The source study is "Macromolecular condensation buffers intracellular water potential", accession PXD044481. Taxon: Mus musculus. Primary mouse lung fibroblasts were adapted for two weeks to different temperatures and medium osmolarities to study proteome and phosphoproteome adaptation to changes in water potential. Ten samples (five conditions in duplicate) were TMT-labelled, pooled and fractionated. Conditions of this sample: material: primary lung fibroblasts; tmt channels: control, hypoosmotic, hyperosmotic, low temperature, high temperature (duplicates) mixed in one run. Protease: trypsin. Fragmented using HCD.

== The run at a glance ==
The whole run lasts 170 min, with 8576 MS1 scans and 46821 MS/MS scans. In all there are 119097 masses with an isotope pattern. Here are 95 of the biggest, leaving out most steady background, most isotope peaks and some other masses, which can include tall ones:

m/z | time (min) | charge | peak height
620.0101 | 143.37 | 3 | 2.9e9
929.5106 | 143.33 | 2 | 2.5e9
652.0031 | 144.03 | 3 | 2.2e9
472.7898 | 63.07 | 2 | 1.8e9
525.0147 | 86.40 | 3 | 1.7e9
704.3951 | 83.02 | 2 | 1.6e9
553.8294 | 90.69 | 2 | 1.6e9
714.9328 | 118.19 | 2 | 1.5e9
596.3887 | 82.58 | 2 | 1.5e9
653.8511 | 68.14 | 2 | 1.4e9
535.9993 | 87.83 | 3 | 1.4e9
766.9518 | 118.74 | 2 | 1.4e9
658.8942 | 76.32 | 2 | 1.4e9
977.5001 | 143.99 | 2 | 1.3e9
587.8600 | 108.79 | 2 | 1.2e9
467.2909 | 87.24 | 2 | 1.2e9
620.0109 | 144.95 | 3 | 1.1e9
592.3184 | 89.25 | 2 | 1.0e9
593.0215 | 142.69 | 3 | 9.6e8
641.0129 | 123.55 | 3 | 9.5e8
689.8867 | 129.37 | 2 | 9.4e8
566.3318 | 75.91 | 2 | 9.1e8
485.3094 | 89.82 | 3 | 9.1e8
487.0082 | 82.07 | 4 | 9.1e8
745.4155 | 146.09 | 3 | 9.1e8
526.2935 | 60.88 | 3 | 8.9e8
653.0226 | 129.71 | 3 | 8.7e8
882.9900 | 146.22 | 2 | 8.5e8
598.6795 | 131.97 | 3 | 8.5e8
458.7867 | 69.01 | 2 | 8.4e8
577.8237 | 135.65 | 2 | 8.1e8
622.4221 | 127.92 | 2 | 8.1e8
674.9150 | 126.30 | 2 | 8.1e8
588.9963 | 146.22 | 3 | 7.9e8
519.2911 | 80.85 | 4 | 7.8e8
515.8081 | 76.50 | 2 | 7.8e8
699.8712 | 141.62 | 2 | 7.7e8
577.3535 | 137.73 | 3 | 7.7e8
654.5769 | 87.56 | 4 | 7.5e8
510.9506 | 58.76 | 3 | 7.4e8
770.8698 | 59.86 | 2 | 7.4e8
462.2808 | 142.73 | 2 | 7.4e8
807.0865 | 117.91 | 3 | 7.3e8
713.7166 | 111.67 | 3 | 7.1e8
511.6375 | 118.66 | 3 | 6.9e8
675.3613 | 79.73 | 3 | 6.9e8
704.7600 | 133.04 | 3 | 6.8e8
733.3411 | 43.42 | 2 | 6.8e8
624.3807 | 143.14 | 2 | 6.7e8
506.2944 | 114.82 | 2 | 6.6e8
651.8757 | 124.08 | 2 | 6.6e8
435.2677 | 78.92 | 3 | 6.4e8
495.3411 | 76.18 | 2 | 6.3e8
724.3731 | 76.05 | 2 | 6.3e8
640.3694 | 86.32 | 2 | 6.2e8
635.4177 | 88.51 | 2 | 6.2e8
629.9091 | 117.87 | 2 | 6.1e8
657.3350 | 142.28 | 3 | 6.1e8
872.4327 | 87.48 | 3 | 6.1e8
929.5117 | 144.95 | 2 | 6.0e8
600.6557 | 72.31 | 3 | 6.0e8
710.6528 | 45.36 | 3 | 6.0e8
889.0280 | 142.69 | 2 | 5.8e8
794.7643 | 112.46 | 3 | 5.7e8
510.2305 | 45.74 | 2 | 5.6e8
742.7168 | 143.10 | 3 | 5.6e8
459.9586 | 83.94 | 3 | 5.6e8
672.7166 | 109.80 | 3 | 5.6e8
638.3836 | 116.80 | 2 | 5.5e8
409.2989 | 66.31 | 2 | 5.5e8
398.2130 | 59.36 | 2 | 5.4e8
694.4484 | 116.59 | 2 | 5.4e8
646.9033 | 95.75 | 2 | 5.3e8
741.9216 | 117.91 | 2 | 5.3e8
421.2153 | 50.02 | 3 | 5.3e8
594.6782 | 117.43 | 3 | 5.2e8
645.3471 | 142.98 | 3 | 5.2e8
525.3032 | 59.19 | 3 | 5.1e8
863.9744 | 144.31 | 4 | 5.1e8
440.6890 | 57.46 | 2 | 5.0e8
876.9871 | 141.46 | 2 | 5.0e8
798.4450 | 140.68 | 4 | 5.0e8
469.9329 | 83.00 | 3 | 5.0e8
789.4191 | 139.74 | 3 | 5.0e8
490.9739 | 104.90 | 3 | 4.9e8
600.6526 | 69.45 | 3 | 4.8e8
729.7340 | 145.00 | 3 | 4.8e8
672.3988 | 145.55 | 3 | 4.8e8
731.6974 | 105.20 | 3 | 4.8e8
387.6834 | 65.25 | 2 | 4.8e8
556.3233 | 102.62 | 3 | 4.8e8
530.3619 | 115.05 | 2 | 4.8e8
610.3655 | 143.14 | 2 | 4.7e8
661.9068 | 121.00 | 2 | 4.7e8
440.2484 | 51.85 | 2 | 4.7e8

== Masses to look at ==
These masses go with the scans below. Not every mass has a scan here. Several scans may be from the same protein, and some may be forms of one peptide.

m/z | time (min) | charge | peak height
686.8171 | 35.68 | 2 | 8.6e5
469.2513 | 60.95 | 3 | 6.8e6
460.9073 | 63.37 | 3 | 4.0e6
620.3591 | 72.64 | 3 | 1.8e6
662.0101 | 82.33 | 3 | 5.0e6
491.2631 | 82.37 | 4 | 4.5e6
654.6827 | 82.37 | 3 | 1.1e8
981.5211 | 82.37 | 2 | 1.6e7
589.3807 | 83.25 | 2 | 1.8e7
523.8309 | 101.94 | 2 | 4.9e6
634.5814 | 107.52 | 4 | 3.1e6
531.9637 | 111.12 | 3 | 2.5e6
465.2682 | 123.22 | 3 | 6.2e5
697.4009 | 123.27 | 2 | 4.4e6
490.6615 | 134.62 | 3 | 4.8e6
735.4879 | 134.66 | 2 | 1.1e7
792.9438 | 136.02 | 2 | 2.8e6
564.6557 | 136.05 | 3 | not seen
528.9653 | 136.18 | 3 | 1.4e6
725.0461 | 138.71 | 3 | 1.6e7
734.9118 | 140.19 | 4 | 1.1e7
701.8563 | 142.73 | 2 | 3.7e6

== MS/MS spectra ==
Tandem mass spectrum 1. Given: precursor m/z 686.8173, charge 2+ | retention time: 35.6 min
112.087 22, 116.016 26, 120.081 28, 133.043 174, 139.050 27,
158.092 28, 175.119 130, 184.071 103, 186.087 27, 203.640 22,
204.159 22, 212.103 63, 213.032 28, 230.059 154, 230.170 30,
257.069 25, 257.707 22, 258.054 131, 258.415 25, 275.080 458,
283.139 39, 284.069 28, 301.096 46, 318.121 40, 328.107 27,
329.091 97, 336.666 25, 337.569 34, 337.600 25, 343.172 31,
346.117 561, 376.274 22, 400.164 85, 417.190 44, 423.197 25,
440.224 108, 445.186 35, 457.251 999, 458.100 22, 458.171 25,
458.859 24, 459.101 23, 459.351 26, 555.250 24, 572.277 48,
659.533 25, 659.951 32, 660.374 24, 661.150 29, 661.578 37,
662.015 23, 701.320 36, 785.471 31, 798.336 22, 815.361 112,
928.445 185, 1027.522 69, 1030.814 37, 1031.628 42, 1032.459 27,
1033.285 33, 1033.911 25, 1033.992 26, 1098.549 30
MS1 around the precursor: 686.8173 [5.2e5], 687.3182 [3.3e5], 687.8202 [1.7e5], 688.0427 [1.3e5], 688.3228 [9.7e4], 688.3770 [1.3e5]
Ranking:
#1 C(+57.02)NAVINEDPNAR	near certain, 99%
Fragment annotation: 112.087 -> immonium R-NH3, 133.043 -> a(1), 158.092 -> y(1)-NH3, 175.119 -> y(1), 186.087 -> NA internal, 212.103 -> PN internal, 257.069 -> b(2)-H2O, 258.054 -> b(2)-NH3, 275.080 -> b(2), 283.139 -> PNA internal, 318.121 -> a(3), 328.107 -> b(3)-H2O, 329.091 -> b(3)-NH3, 343.172 -> y(3)-NH3, 346.117 -> b(3), 417.190 -> a(4), 440.224 -> y(4)-NH3, 445.186 -> b(4), 457.251 -> y(4), 555.250 -> y(5)-NH3, 572.277 -> y(5), 701.320 -> y(6), 798.336 -> y(7)-NH3, 815.361 -> y(7), 928.445 -> y(8), 1027.522 -> y(9), 1098.549 -> y(10)

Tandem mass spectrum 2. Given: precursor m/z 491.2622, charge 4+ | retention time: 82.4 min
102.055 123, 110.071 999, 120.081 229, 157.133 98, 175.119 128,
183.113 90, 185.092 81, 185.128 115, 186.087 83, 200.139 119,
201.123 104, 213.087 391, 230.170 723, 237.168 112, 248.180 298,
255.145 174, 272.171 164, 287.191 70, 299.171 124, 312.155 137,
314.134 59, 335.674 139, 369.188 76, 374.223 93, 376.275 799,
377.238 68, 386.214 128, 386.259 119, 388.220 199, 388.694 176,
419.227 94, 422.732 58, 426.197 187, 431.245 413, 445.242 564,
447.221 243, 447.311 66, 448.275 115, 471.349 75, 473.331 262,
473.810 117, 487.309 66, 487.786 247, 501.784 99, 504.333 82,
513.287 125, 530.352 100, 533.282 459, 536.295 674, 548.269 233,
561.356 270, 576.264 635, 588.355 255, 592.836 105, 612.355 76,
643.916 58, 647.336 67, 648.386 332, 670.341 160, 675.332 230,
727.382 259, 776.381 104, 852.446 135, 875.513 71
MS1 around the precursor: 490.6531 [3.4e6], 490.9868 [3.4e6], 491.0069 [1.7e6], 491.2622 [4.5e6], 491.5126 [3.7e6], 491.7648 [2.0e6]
Ranking:
#1 (+229.16)-GC(+57.02)EVTPDVNISGQK(+229.16)	near certain, 99%
Fragment annotation: 102.055 -> immonium E, 230.170 -> intact tag, 287.191 -> b(1), 312.155 -> PDV internal, 314.134 -> TPD internal, 376.275 -> y(1), 419.227 -> a(2), 426.197 -> PDVN internal, 447.221 -> b(2), 487.309 -> y(2)-NH3, 504.333 -> y(2), 548.269 -> a(3), 561.356 -> y(3), 576.264 -> b(3), 647.336 -> a(4), 648.386 -> y(4), 675.332 -> b(4), 776.381 -> b(5), 875.513 -> y(6)

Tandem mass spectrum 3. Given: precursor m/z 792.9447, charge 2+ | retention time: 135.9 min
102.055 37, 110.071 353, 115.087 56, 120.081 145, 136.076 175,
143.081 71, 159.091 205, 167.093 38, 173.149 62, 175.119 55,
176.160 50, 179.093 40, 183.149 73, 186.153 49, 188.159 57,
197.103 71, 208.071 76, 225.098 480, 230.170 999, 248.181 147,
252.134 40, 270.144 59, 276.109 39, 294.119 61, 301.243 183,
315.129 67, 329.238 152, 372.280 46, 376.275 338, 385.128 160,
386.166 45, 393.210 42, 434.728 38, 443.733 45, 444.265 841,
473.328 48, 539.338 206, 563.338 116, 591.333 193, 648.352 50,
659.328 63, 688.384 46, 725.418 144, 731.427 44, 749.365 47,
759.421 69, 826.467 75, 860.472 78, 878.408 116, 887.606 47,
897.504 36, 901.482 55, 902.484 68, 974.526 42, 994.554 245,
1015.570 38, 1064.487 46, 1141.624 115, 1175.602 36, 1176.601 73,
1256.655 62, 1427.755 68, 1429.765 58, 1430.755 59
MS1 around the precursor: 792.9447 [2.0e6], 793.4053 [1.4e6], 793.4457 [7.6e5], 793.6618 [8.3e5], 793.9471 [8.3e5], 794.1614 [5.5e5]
Ranking:
#1 (+229.16)-VDFPATWYK(+229.16)	near certain, 99%
Fragment annotation: 120.081 -> immonium F, 136.076 -> immonium Y, 159.091 -> immonium W, 230.170 -> intact tag, 252.134 -> PAT-H2O internal, 270.144 -> PAT internal, 301.243 -> a(1), 329.238 -> b(1), 376.275 -> y(1), 444.265 -> b(2), 539.338 -> y(2), 563.338 -> a(3), 591.333 -> b(3), 688.384 -> b(4), 725.418 -> y(3), 731.427 -> a(5), 759.421 -> b(5), 826.467 -> y(4), 860.472 -> b(6), 897.504 -> y(5), 994.554 -> y(6), 1141.624 -> y(7), 1256.655 -> y(8)

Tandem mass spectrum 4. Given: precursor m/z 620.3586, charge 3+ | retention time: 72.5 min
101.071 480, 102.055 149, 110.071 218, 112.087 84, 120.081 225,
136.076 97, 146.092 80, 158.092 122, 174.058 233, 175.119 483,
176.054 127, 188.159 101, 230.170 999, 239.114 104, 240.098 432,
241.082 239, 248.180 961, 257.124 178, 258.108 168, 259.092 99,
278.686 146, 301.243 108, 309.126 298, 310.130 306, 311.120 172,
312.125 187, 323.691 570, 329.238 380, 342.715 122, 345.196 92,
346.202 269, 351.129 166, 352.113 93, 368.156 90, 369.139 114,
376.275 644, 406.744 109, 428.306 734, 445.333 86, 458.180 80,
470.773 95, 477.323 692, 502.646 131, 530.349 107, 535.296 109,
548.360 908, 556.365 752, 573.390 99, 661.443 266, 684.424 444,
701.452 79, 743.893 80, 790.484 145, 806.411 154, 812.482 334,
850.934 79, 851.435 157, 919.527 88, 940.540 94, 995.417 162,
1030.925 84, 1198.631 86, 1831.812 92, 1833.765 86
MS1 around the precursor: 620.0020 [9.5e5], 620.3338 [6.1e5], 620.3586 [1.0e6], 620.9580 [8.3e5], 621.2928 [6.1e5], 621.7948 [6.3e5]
Ranking:
#1 (+229.16)-VVQQQQEEIATK(+229.16)	near certain, 99%
Fragment annotation: 101.071 -> immonium Q, 102.055 -> immonium E, 230.170 -> intact tag, 301.243 -> a(1), 329.238 -> b(1), 376.275 -> y(1), 428.306 -> b(2), 477.323 -> y(2), 530.349 -> y(3)-H2O, 548.360 -> y(3), 556.365 -> b(3), 661.443 -> y(4), 684.424 -> b(4), 790.484 -> y(5), 812.482 -> b(5), 919.527 -> y(6), 940.540 -> b(6), 1198.631 -> b(8)

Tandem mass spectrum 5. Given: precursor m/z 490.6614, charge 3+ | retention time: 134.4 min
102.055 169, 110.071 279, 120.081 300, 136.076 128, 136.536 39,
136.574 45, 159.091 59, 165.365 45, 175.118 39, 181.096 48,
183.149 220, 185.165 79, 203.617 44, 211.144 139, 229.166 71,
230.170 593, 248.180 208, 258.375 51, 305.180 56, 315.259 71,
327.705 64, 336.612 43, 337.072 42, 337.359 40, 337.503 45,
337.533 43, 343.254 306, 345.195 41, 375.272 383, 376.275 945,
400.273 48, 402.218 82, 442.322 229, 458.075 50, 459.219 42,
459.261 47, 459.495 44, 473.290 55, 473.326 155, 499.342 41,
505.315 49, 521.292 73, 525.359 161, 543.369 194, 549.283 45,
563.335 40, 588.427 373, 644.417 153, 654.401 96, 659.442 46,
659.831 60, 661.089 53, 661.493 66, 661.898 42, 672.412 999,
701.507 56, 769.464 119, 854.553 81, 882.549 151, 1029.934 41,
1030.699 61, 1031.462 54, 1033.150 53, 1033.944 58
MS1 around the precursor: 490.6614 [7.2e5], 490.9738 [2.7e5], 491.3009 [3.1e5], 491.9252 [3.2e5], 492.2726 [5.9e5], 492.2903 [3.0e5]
Ranking:
#1 (+229.16)-LVTEPLVLK(+229.16)	near certain, 99%
Fragment annotation: 102.055 -> immonium E, 183.149 -> PL-CO internal, 211.144 -> PL internal, 230.170 -> intact tag, 315.259 -> a(1), 343.254 -> b(1), 376.275 -> y(1), 442.322 -> b(2), 525.359 -> b(3)-H2O, 543.369 -> b(3), 588.427 -> y(3), 644.417 -> a(4), 654.401 -> b(4)-H2O, 672.412 -> b(4), 701.507 -> y(4), 769.464 -> b(5), 854.553 -> a(6), 882.549 -> b(6)

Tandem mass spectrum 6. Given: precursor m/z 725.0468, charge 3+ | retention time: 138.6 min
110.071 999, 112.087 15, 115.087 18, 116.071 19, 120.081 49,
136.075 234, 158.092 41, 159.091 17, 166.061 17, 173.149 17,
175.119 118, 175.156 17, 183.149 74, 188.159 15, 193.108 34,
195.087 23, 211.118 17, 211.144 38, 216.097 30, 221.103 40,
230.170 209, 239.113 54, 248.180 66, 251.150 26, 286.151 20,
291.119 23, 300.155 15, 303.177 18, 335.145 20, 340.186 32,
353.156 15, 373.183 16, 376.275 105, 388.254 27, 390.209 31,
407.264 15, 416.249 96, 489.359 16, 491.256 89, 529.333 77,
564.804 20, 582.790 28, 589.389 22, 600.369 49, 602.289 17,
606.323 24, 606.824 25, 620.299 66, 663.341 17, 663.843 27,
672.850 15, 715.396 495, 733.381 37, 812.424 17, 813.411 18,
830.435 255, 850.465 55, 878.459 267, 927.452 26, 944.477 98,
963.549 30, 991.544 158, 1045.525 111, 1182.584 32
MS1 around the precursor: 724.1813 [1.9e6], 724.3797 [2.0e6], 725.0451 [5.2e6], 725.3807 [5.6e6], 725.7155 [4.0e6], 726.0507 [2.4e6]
Ranking:
#1 (+229.16)-WLADYLHTNPIETSGAR	near certain, 99%
Fragment annotation: 110.071 -> immonium H, 112.087 -> immonium R-NH3, 136.075 -> immonium Y, 158.092 -> y(1)-NH3, 159.091 -> immonium W, 175.119 -> y(1), 183.149 -> PI-CO internal, 211.118 -> HT-CO internal, 211.144 -> PI internal, 216.097 -> TN internal, 221.103 -> HT-H2O internal, 230.170 -> intact tag, 239.113 -> HT internal, 251.150 -> LH internal, 286.151 -> y(3)-NH3, 300.155 -> LAD internal, 303.177 -> y(3), 335.145 -> HTN-H2O internal, 340.186 -> PIE internal, 353.156 -> HTN internal, 373.183 -> y(4)-NH3, 388.254 -> a(1), 390.209 -> y(4), 416.249 -> b(1), 491.256 -> y(5), 529.333 -> b(2), 564.804 -> b(7)^2, 582.790 -> y(11)-H2O^2, 600.369 -> b(3), 602.289 -> y(6)-H2O, 606.323 -> b(8)-H2O^2, 606.824 -> b(8)-H2O^2 isotope, 620.299 -> y(6), 663.341 -> b(9)-H2O^2, 663.843 -> b(9)-H2O^2 isotope, 715.396 -> b(4), 733.381 -> y(7), 812.424 -> y(8)-H2O, 813.411 -> y(8)-NH3, 830.435 -> y(8), 850.465 -> a(5), 878.459 -> b(5), 927.452 -> y(9)-NH3, 944.477 -> y(9), 963.549 -> a(6), 991.544 -> b(6), 1045.525 -> y(10), 1182.584 -> y(11)

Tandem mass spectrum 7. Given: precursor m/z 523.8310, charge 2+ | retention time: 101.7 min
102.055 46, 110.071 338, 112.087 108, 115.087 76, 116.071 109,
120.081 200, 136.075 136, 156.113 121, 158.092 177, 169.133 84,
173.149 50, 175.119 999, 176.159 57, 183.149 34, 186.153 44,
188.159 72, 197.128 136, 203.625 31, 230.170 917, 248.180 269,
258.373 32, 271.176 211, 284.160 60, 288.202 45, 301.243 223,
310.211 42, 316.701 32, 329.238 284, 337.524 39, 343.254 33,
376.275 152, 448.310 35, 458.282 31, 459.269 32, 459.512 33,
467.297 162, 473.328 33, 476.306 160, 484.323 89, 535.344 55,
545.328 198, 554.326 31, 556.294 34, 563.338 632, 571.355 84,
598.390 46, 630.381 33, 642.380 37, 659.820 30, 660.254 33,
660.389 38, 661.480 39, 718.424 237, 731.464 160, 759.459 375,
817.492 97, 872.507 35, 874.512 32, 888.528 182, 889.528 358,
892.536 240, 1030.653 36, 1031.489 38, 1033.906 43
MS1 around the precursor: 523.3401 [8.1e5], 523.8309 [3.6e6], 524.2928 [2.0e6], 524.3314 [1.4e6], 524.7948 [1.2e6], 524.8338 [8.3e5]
Ranking:
#1 (+229.16)-VFSPVIR	near certain, 99%
Fragment annotation: 112.087 -> immonium R-NH3, 120.081 -> immonium F, 158.092 -> y(1)-NH3, 169.133 -> PV-CO internal, 175.119 -> y(1), 197.128 -> PV internal, 230.170 -> intact tag, 271.176 -> y(2)-NH3, 284.160 -> SPV internal, 288.202 -> y(2), 301.243 -> a(1), 310.211 -> PVI internal, 329.238 -> b(1), 448.310 -> a(2), 467.297 -> y(4)-NH3, 476.306 -> b(2), 484.323 -> y(4), 535.344 -> a(3), 545.328 -> b(3)-H2O, 554.326 -> y(5)-NH3, 563.338 -> b(3), 571.355 -> y(5), 642.380 -> b(4)-H2O, 660.389 -> b(4), 718.424 -> y(6), 731.464 -> a(5), 759.459 -> b(5)

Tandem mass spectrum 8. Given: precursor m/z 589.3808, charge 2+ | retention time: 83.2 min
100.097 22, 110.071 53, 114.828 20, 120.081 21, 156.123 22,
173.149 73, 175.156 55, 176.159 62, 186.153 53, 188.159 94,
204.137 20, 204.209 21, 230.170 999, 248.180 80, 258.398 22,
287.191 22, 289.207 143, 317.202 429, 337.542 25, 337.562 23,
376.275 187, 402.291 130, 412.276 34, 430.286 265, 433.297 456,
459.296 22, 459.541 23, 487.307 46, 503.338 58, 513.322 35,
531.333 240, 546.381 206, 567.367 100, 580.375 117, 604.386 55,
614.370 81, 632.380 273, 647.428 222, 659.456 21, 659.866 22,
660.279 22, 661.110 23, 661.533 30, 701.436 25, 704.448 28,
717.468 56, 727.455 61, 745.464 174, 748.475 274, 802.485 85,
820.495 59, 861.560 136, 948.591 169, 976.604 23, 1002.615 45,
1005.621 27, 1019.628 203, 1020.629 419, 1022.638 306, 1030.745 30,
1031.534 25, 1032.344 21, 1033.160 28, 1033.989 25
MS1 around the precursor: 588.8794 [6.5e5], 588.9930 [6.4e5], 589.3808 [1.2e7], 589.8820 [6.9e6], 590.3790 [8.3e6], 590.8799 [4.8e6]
Ranking:
#1 (+229.16)-SLTTLGK(+229.16)	near certain, 99%
Fragment annotation: 230.170 -> intact tag, 289.207 -> a(1), 317.202 -> b(1), 376.275 -> y(1), 402.291 -> a(2), 412.276 -> b(2)-H2O, 430.286 -> b(2), 433.297 -> y(2), 503.338 -> a(3), 513.322 -> b(3)-H2O, 531.333 -> b(3), 546.381 -> y(3), 580.375 -> prec-H2O^2, 604.386 -> a(4), 614.370 -> b(4)-H2O, 632.380 -> b(4), 647.428 -> y(4), 717.468 -> a(5), 727.455 -> b(5)-H2O, 745.464 -> b(5), 748.475 -> y(5), 802.485 -> b(6), 861.560 -> y(6)

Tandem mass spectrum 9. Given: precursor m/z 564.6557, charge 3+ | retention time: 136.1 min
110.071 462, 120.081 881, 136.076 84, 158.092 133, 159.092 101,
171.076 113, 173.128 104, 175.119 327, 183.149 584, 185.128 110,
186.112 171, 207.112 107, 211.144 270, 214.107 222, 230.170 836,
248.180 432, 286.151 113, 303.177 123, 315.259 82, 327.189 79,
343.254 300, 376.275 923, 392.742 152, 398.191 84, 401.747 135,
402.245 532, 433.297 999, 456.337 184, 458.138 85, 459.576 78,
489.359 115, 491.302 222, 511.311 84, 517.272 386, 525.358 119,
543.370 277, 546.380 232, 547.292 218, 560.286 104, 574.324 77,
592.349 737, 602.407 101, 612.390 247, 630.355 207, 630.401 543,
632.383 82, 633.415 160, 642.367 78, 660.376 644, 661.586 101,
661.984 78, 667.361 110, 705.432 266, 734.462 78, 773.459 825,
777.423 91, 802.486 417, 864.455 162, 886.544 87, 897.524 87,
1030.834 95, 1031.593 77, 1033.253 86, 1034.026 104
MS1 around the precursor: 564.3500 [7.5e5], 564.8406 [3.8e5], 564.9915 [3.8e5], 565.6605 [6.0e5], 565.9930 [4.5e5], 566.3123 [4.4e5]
Ranking:
#1 (+229.16)-LISSPTSFIDVGAR	near certain, 99%
Fragment annotation: 120.081 -> immonium F, 158.092 -> y(1)-NH3, 175.119 -> y(1), 230.170 -> intact tag, 286.151 -> y(3)-NH3, 303.177 -> y(3), 315.259 -> a(1), 343.254 -> b(1), 402.245 -> y(4), 456.337 -> b(2), 517.272 -> y(5), 525.358 -> b(3)-H2O, 543.370 -> b(3), 602.407 -> a(4), 612.390 -> b(4)-H2O, 630.355 -> y(6), 630.401 -> b(4), 777.423 -> y(7), 864.455 -> y(8), 897.524 -> b(7)-H2O

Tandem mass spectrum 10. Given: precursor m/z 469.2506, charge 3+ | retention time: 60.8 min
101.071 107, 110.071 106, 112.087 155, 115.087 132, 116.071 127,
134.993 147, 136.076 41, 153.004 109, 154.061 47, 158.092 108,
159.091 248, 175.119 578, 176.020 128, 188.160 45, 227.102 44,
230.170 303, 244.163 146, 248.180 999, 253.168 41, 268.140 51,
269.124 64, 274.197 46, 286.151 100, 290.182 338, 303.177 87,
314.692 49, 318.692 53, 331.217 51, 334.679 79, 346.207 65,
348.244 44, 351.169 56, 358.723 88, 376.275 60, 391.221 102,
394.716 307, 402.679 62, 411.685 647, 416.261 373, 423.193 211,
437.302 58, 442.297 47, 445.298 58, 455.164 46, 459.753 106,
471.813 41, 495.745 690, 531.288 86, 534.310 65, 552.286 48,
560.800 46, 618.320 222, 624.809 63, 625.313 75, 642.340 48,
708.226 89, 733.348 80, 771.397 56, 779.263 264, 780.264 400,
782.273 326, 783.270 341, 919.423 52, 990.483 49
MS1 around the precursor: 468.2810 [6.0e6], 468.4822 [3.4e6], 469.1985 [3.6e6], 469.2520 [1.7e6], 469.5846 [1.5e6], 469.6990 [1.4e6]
Ranking:
#1 (+229.16)-TRWDSDLQR	near certain, 99%
Fragment annotation: 101.071 -> immonium Q, 112.087 -> immonium R-NH3, 158.092 -> y(1)-NH3, 159.091 -> immonium W, 175.119 -> y(1), 230.170 -> intact tag, 244.163 -> b(2)^2, 286.151 -> y(2)-NH3, 303.177 -> y(2), 331.217 -> b(1), 394.716 -> b(4)^2, 416.261 -> y(3), 495.745 -> b(6)^2, 531.288 -> y(4), 552.286 -> b(7)^2, 618.320 -> y(5), 733.348 -> y(6), 771.397 -> b(4)-NH3, 919.423 -> y(7), 990.483 -> b(6)

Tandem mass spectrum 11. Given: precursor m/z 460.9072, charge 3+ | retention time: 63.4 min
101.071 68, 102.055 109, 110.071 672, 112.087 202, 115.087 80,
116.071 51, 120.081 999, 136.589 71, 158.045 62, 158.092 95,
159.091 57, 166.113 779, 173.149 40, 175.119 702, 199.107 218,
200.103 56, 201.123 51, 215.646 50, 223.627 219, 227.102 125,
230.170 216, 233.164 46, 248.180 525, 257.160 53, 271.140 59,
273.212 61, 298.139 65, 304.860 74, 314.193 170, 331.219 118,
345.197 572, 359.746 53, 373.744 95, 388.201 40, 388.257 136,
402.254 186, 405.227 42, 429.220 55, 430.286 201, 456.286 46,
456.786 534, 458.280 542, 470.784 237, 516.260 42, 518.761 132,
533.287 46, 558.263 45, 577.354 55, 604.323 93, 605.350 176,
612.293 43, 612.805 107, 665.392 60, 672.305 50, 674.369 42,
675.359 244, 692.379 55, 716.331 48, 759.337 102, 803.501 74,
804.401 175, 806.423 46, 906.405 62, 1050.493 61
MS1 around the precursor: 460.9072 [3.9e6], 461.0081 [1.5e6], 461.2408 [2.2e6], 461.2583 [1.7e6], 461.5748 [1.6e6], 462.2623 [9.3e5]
Ranking:
#1 (+229.16)-DIFSNEDRR	near certain, 99%
Fragment annotation: 102.055 -> immonium E, 112.087 -> immonium R-NH3, 120.081 -> immonium F, 158.092 -> y(1)-NH3, 166.113 -> y(2)^2, 175.119 -> y(1), 223.627 -> y(3)^2, 230.170 -> intact tag, 314.193 -> y(2)-NH3, 331.219 -> y(2), 345.197 -> b(1), 429.220 -> y(3)-NH3, 430.286 -> a(2), 458.280 -> b(2), 518.761 -> y(8)^2, 558.263 -> y(4)-NH3, 577.354 -> a(3), 605.350 -> b(3), 672.305 -> y(5)-NH3, 674.369 -> b(4)-H2O, 692.379 -> b(4), 759.337 -> y(6)-NH3, 806.423 -> b(5), 906.405 -> y(7)-NH3, 1050.493 -> b(7)

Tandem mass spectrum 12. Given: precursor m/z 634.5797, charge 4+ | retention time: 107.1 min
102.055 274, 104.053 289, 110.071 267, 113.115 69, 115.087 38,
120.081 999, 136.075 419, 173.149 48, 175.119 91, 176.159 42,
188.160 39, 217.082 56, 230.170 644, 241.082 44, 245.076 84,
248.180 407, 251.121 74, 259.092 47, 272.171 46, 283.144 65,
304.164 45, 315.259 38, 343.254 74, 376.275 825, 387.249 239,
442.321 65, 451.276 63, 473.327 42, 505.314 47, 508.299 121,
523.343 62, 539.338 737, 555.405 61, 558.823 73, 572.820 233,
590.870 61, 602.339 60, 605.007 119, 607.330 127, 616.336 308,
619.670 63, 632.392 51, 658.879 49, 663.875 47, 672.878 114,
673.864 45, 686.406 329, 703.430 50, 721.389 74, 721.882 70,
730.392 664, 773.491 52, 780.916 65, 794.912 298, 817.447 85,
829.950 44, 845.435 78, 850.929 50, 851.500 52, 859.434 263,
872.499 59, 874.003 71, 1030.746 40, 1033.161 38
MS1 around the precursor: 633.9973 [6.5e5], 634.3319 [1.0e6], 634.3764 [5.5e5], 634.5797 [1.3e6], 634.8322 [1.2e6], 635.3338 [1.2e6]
Ranking:
#1 (+229.16)-AK(+229.16)DQNESLDEEMFYK(+229.16) via the M+1 peak	near certain, 99%
Fragment annotation: 102.055 -> immonium E, 104.053 -> immonium M, 120.081 -> immonium F, 136.075 -> immonium Y, 217.082 -> ES internal, 230.170 -> intact tag, 241.082 -> EE-H2O internal, 245.076 -> DE internal, 259.092 -> EE internal, 376.275 -> y(1), 387.249 -> b(3)^2, 451.276 -> b(4)^2, 508.299 -> b(5)^2, 539.338 -> y(2), 572.820 -> b(6)^2, 607.330 -> b(7)-H2O^2, 616.336 -> b(7)^2, 663.875 -> b(8)-H2O^2, 672.878 -> b(8)^2, 686.406 -> y(3), 721.389 -> b(9)-H2O^2, 721.882 -> b(9)-NH3^2, 730.392 -> b(9)^2, 773.491 -> b(3), 794.912 -> b(10)^2, 817.447 -> y(4), 845.435 -> prec^3, 850.929 -> b(11)-NH3^2, 859.434 -> b(11)^2

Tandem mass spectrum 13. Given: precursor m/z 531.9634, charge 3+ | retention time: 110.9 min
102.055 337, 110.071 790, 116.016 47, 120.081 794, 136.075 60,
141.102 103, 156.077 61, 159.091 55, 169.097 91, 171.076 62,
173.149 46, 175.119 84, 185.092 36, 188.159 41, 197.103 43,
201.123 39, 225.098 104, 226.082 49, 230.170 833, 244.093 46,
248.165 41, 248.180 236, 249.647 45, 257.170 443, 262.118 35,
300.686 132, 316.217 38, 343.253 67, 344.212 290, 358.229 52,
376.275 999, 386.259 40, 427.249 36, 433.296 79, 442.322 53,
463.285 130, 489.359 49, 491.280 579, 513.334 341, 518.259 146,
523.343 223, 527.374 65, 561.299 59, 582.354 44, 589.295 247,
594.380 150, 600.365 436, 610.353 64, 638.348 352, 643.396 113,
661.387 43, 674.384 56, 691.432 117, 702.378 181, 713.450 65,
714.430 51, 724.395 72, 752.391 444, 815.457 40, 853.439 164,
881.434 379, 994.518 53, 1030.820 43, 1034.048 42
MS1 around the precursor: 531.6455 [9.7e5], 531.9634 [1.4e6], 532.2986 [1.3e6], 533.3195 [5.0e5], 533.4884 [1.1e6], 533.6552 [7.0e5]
Ranking:
#1 (+229.16)-NFFNELSHK(+229.16)	near certain, 99%
Fragment annotation: 102.055 -> immonium E, 110.071 -> immonium H, 120.081 -> immonium F, 197.103 -> SH-CO internal, 201.123 -> LS internal, 225.098 -> SH internal, 226.082 -> NE-H2O internal, 230.170 -> intact tag, 244.093 -> NE internal, 257.170 -> y(2)^2, 262.118 -> FN internal, 300.686 -> y(3)^2, 316.217 -> a(1), 344.212 -> b(1), 376.275 -> y(1), 463.285 -> a(2), 491.280 -> b(2), 513.334 -> y(2), 582.354 -> y(3)-H2O, 600.365 -> y(3), 610.353 -> a(3), 638.348 -> b(3), 713.450 -> y(4), 724.395 -> a(4), 752.391 -> b(4), 853.439 -> a(5), 881.434 -> b(5), 994.518 -> b(6)

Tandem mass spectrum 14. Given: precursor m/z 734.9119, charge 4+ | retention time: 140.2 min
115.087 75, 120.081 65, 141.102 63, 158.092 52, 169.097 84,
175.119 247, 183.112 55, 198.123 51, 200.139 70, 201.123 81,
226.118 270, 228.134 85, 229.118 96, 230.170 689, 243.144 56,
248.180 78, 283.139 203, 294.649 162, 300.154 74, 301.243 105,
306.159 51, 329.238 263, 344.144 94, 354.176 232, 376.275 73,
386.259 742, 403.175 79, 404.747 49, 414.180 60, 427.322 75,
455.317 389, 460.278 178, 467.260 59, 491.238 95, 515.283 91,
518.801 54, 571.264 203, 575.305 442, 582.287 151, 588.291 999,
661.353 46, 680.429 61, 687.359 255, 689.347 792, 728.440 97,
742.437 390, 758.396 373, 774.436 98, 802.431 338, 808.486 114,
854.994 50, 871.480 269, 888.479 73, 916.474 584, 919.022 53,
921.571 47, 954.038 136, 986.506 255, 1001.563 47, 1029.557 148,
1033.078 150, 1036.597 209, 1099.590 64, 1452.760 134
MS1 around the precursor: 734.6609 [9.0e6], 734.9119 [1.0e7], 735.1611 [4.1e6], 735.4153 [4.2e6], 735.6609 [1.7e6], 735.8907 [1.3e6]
Ranking: unidentified

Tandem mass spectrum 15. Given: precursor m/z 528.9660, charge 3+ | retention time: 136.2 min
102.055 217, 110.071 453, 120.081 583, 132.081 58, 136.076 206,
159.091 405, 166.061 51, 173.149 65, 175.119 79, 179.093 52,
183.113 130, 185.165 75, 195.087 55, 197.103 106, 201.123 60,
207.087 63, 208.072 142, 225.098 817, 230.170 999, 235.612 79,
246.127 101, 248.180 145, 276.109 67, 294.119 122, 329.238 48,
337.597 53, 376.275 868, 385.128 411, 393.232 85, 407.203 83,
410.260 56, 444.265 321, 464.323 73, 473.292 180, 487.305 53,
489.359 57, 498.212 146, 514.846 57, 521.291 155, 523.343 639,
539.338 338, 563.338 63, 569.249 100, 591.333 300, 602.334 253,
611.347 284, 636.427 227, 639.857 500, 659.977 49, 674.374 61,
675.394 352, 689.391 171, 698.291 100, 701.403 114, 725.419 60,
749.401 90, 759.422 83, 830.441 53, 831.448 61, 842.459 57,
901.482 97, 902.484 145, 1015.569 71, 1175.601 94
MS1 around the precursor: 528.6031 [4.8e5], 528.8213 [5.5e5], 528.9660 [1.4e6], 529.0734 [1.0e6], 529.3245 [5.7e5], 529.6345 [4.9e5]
Same neutral mass as scan 3, at another charge and at about the same time. Shared peaks include scan 3's b(1), b(2), b(3), b(5), y(1), y(2) and y(3).
Ranking:
#1 (+229.16)-VDFPATWYK(+229.16)	near certain, 99%
Fragment annotation: 120.081 -> immonium F, 136.076 -> immonium Y, 159.091 -> immonium W, 230.170 -> intact tag, 329.238 -> b(1), 376.275 -> y(1), 444.265 -> b(2), 539.338 -> y(2), 563.338 -> a(3), 591.333 -> b(3), 725.419 -> y(3), 759.422 -> b(5), 842.459 -> b(6)-H2O

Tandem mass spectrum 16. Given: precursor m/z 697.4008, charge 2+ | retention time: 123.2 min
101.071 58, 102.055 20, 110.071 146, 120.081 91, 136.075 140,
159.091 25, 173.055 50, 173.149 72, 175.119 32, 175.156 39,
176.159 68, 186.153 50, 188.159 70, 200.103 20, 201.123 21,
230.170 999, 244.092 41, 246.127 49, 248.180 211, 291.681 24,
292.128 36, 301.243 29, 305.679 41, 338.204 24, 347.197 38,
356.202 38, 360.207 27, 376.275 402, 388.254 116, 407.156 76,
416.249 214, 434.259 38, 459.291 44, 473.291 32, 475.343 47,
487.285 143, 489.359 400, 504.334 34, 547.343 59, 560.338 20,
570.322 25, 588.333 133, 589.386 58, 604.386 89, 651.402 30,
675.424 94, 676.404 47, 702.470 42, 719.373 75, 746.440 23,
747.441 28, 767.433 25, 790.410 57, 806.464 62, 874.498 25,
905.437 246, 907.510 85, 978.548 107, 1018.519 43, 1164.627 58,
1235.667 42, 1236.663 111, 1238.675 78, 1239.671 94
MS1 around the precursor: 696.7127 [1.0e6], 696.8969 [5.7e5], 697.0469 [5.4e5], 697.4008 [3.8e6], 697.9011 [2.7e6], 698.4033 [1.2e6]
Ranking:
#1 (+229.16)-WATMADLK(+229.16)	near certain, 99%
Fragment annotation: 159.091 -> immonium W, 230.170 -> intact tag, 376.275 -> y(1), 388.254 -> a(1), 416.249 -> b(1), 459.291 -> a(2), 487.285 -> b(2), 489.359 -> y(2), 560.338 -> a(3), 570.322 -> b(3)-H2O, 588.333 -> b(3), 604.386 -> y(3), 675.424 -> y(4), 719.373 -> b(4), 790.410 -> b(5), 806.464 -> y(5), 905.437 -> b(6), 907.510 -> y(6), 978.548 -> y(7), 1018.519 -> b(7)

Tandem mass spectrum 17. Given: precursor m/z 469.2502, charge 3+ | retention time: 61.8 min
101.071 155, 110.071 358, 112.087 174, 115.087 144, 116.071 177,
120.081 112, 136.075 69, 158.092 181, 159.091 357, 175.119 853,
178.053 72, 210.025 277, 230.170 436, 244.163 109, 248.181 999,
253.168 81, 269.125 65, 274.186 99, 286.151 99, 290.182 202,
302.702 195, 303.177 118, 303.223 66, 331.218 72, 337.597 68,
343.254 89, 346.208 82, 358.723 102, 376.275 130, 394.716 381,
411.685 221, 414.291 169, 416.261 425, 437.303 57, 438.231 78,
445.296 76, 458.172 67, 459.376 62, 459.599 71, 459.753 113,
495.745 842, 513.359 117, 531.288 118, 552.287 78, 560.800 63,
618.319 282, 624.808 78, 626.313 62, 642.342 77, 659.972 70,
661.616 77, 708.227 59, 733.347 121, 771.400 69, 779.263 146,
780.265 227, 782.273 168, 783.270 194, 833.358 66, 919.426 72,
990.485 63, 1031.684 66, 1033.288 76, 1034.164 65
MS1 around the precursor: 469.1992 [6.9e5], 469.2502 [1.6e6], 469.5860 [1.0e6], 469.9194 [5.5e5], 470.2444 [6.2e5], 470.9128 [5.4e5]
The same precursor as scan 10. Shared peaks include scan 10's b(7)^2, y(1), y(2), y(3), y(4), y(5), y(6) and y(7).
Ranking:
#1 (+229.16)-TRWDSDLQR	near certain, 99%
Fragment annotation: 101.071 -> immonium Q, 112.087 -> immonium R-NH3, 158.092 -> y(1)-NH3, 159.091 -> immonium W, 175.119 -> y(1), 230.170 -> intact tag, 244.163 -> b(2)^2, 286.151 -> y(2)-NH3, 303.177 -> y(2), 303.223 -> a(1), 331.218 -> b(1), 394.716 -> b(4)^2, 416.261 -> y(3), 438.231 -> b(5)^2, 495.745 -> b(6)^2, 531.288 -> y(4), 552.287 -> b(7)^2, 618.319 -> y(5), 733.347 -> y(6), 771.400 -> b(4)-NH3, 919.426 -> y(7), 990.485 -> b(6)

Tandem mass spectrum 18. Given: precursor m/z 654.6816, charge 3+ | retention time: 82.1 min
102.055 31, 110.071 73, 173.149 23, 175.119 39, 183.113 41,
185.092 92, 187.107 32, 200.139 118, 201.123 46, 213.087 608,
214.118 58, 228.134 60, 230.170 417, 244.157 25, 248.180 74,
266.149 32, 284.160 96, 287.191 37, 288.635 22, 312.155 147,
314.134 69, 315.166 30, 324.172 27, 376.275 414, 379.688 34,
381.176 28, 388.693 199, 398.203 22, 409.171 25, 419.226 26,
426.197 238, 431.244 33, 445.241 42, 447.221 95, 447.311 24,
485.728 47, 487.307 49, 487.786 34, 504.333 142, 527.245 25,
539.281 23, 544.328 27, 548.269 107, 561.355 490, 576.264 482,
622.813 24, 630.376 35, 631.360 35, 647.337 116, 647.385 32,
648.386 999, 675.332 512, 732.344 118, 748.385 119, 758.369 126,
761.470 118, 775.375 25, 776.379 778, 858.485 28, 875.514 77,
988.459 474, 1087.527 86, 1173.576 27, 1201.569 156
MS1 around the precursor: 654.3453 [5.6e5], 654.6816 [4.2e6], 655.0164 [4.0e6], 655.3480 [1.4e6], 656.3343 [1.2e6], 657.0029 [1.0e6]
The same neutral mass as scan 2, at another charge and at about the same time. Shared peaks include that scan's b(3), b(4), b(5), y(1), y(2), y(3), y(4) and y(6).
Ranking:
#1 (+229.16)-GC(+57.02)EVTPDVNISGQK(+229.16)	near certain, 99%
Fragment annotation: 102.055 -> immonium E, 183.113 -> VT-H2O internal, 185.092 -> PD-CO internal, 200.139 -> NI-CO internal, 201.123 -> VT internal, 213.087 -> PD internal, 214.118 -> VN internal, 228.134 -> NI internal, 230.170 -> intact tag, 244.157 -> y(2)-NH3^2, 287.191 -> b(1), 312.155 -> PDV internal, 314.134 -> TPD internal, 315.166 -> NIS internal, 376.275 -> y(1), 419.226 -> a(2), 426.197 -> PDVN internal, 447.221 -> b(2), 487.307 -> y(2)-NH3, 504.333 -> y(2), 539.281 -> PDVNI internal, 544.328 -> y(3)-NH3, 548.269 -> a(3), 561.355 -> y(3), 576.264 -> b(3), 630.376 -> y(4)-H2O, 631.360 -> y(4)-NH3, 647.337 -> a(4), 648.386 -> y(4), 675.332 -> b(4), 748.385 -> a(5), 758.369 -> b(5)-H2O, 761.470 -> y(5), 776.379 -> b(5), 858.485 -> y(6)-NH3, 875.514 -> y(6), 988.459 -> b(7), 1087.527 -> b(8), 1173.576 -> a(9), 1201.569 -> b(9)

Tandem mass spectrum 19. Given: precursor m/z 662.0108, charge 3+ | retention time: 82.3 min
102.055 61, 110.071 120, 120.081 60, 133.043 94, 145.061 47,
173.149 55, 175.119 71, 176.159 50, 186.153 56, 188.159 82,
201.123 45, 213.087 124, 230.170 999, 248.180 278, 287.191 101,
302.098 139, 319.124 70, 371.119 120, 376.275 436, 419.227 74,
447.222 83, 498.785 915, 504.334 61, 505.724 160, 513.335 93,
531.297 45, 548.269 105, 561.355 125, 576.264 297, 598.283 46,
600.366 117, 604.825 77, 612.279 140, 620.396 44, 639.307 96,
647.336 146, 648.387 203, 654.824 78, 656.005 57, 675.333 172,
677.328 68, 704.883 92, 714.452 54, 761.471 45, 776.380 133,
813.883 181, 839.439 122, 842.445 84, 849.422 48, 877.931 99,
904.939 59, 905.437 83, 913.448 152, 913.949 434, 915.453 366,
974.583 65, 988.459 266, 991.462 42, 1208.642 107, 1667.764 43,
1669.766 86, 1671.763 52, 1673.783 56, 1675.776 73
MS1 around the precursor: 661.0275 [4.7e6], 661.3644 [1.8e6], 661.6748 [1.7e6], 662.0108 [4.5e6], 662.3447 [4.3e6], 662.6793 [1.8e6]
Relative to scan 18, this peptide measures about 21.99 Da heavier. The peaks in common include that scan's b(3), b(4), b(5), y(1), y(2), y(3), y(4) and y(5).
Ranking:
#1 (+229.16)-GC(+57.02)EVTPDVNISGQK(+229.16) + a sodium ion in place of a proton (+21.982 Da) (site open)	very likely, 90%
Fragment annotation: 102.055 -> immonium E, 133.043 -> immonium C(cam), 230.170 -> intact tag, 287.191 -> b(1), 376.275 -> y(1), 419.227 -> a(2), 447.222 -> b(2), 504.334 -> y(2), 548.269 -> a(3), 561.355 -> y(3), 576.264 -> b(3), 604.825 -> y(9)^2, 647.336 -> a(4), 648.387 -> y(4), 656.005 -> prec-H2O^3, 675.333 -> b(4), 704.883 -> y(11)^2, 761.471 -> y(5), 776.380 -> b(5), 849.422 -> y(13)^2, 974.583 -> y(7), 1208.642 -> y(9)

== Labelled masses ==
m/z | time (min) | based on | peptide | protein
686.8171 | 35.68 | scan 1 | C(+57.02)NAVINEDPNAR | Kif1c
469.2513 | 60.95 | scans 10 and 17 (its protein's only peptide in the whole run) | (+229.16)-TRWDSDLQR | Pigt (rests on one peptide)
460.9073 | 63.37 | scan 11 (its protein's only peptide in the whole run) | (+229.16)-DIFSNEDRR | Slc24a3 (rests on one peptide)
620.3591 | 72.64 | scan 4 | (+229.16)-VVQQQQEEIATK(+229.16) | Ints4
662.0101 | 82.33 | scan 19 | (+229.16)-GC(+57.02)EVTPDVNISGQK(+229.16) + a sodium ion in place of a proton (+21.982 Da) (site open) | Fermt2
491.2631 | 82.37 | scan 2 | (+229.16)-GC(+57.02)EVTPDVNISGQK(+229.16) | Fermt2
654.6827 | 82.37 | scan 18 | (+229.16)-GC(+57.02)EVTPDVNISGQK(+229.16) | Fermt2
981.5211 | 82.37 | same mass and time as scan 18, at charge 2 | (+229.16)-GC(+57.02)EVTPDVNISGQK(+229.16) | Fermt2
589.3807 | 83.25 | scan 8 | (+229.16)-SLTTLGK(+229.16) | Kif1c (or a close relative)
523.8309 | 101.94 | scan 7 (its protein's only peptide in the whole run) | (+229.16)-VFSPVIR | Cic (rests on one peptide)
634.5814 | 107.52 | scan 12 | (+229.16)-AK(+229.16)DQNESLDEEMFYK(+229.16) via the M+1 peak | Fermt2
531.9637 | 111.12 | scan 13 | (+229.16)-NFFNELSHK(+229.16) | Ncapd2
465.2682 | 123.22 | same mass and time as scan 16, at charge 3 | (+229.16)-WATMADLK(+229.16) | Kif1c
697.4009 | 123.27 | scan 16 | (+229.16)-WATMADLK(+229.16) | Kif1c
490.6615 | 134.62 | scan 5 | (+229.16)-LVTEPLVLK(+229.16) | Kif1c
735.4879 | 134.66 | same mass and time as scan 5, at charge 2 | (+229.16)-LVTEPLVLK(+229.16) | Kif1c
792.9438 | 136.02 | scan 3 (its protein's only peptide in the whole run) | (+229.16)-VDFPATWYK(+229.16) | Obsl1 (rests on one peptide)
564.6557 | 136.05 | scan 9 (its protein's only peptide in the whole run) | (+229.16)-LISSPTSFIDVGAR | Sbf2 (rests on one peptide)
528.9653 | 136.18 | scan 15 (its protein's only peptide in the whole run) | (+229.16)-VDFPATWYK(+229.16) | Obsl1 (rests on one peptide)
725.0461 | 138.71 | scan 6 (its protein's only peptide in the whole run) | (+229.16)-WLADYLHTNPIETSGAR | Slit2 (rests on one peptide)
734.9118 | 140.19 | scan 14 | unassigned | -
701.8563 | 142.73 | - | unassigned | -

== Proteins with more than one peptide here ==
- Scans 1, 5, 8 and 16: 4 peptides of Kinesin-like protein KIF1C (Kif1c, O35071). These scans cover residues 274-280, 350-361, 574-582 and 741-748 of its 1100 residues. 1 of the peptides could also come from a close relative.
- Scans 2, 12, 18 and 19: 2 peptides of Fermitin family homolog 2 (Fermt2, Q8CIB5). These scans cover residues 425-438 and 660-674 of its 680 residues.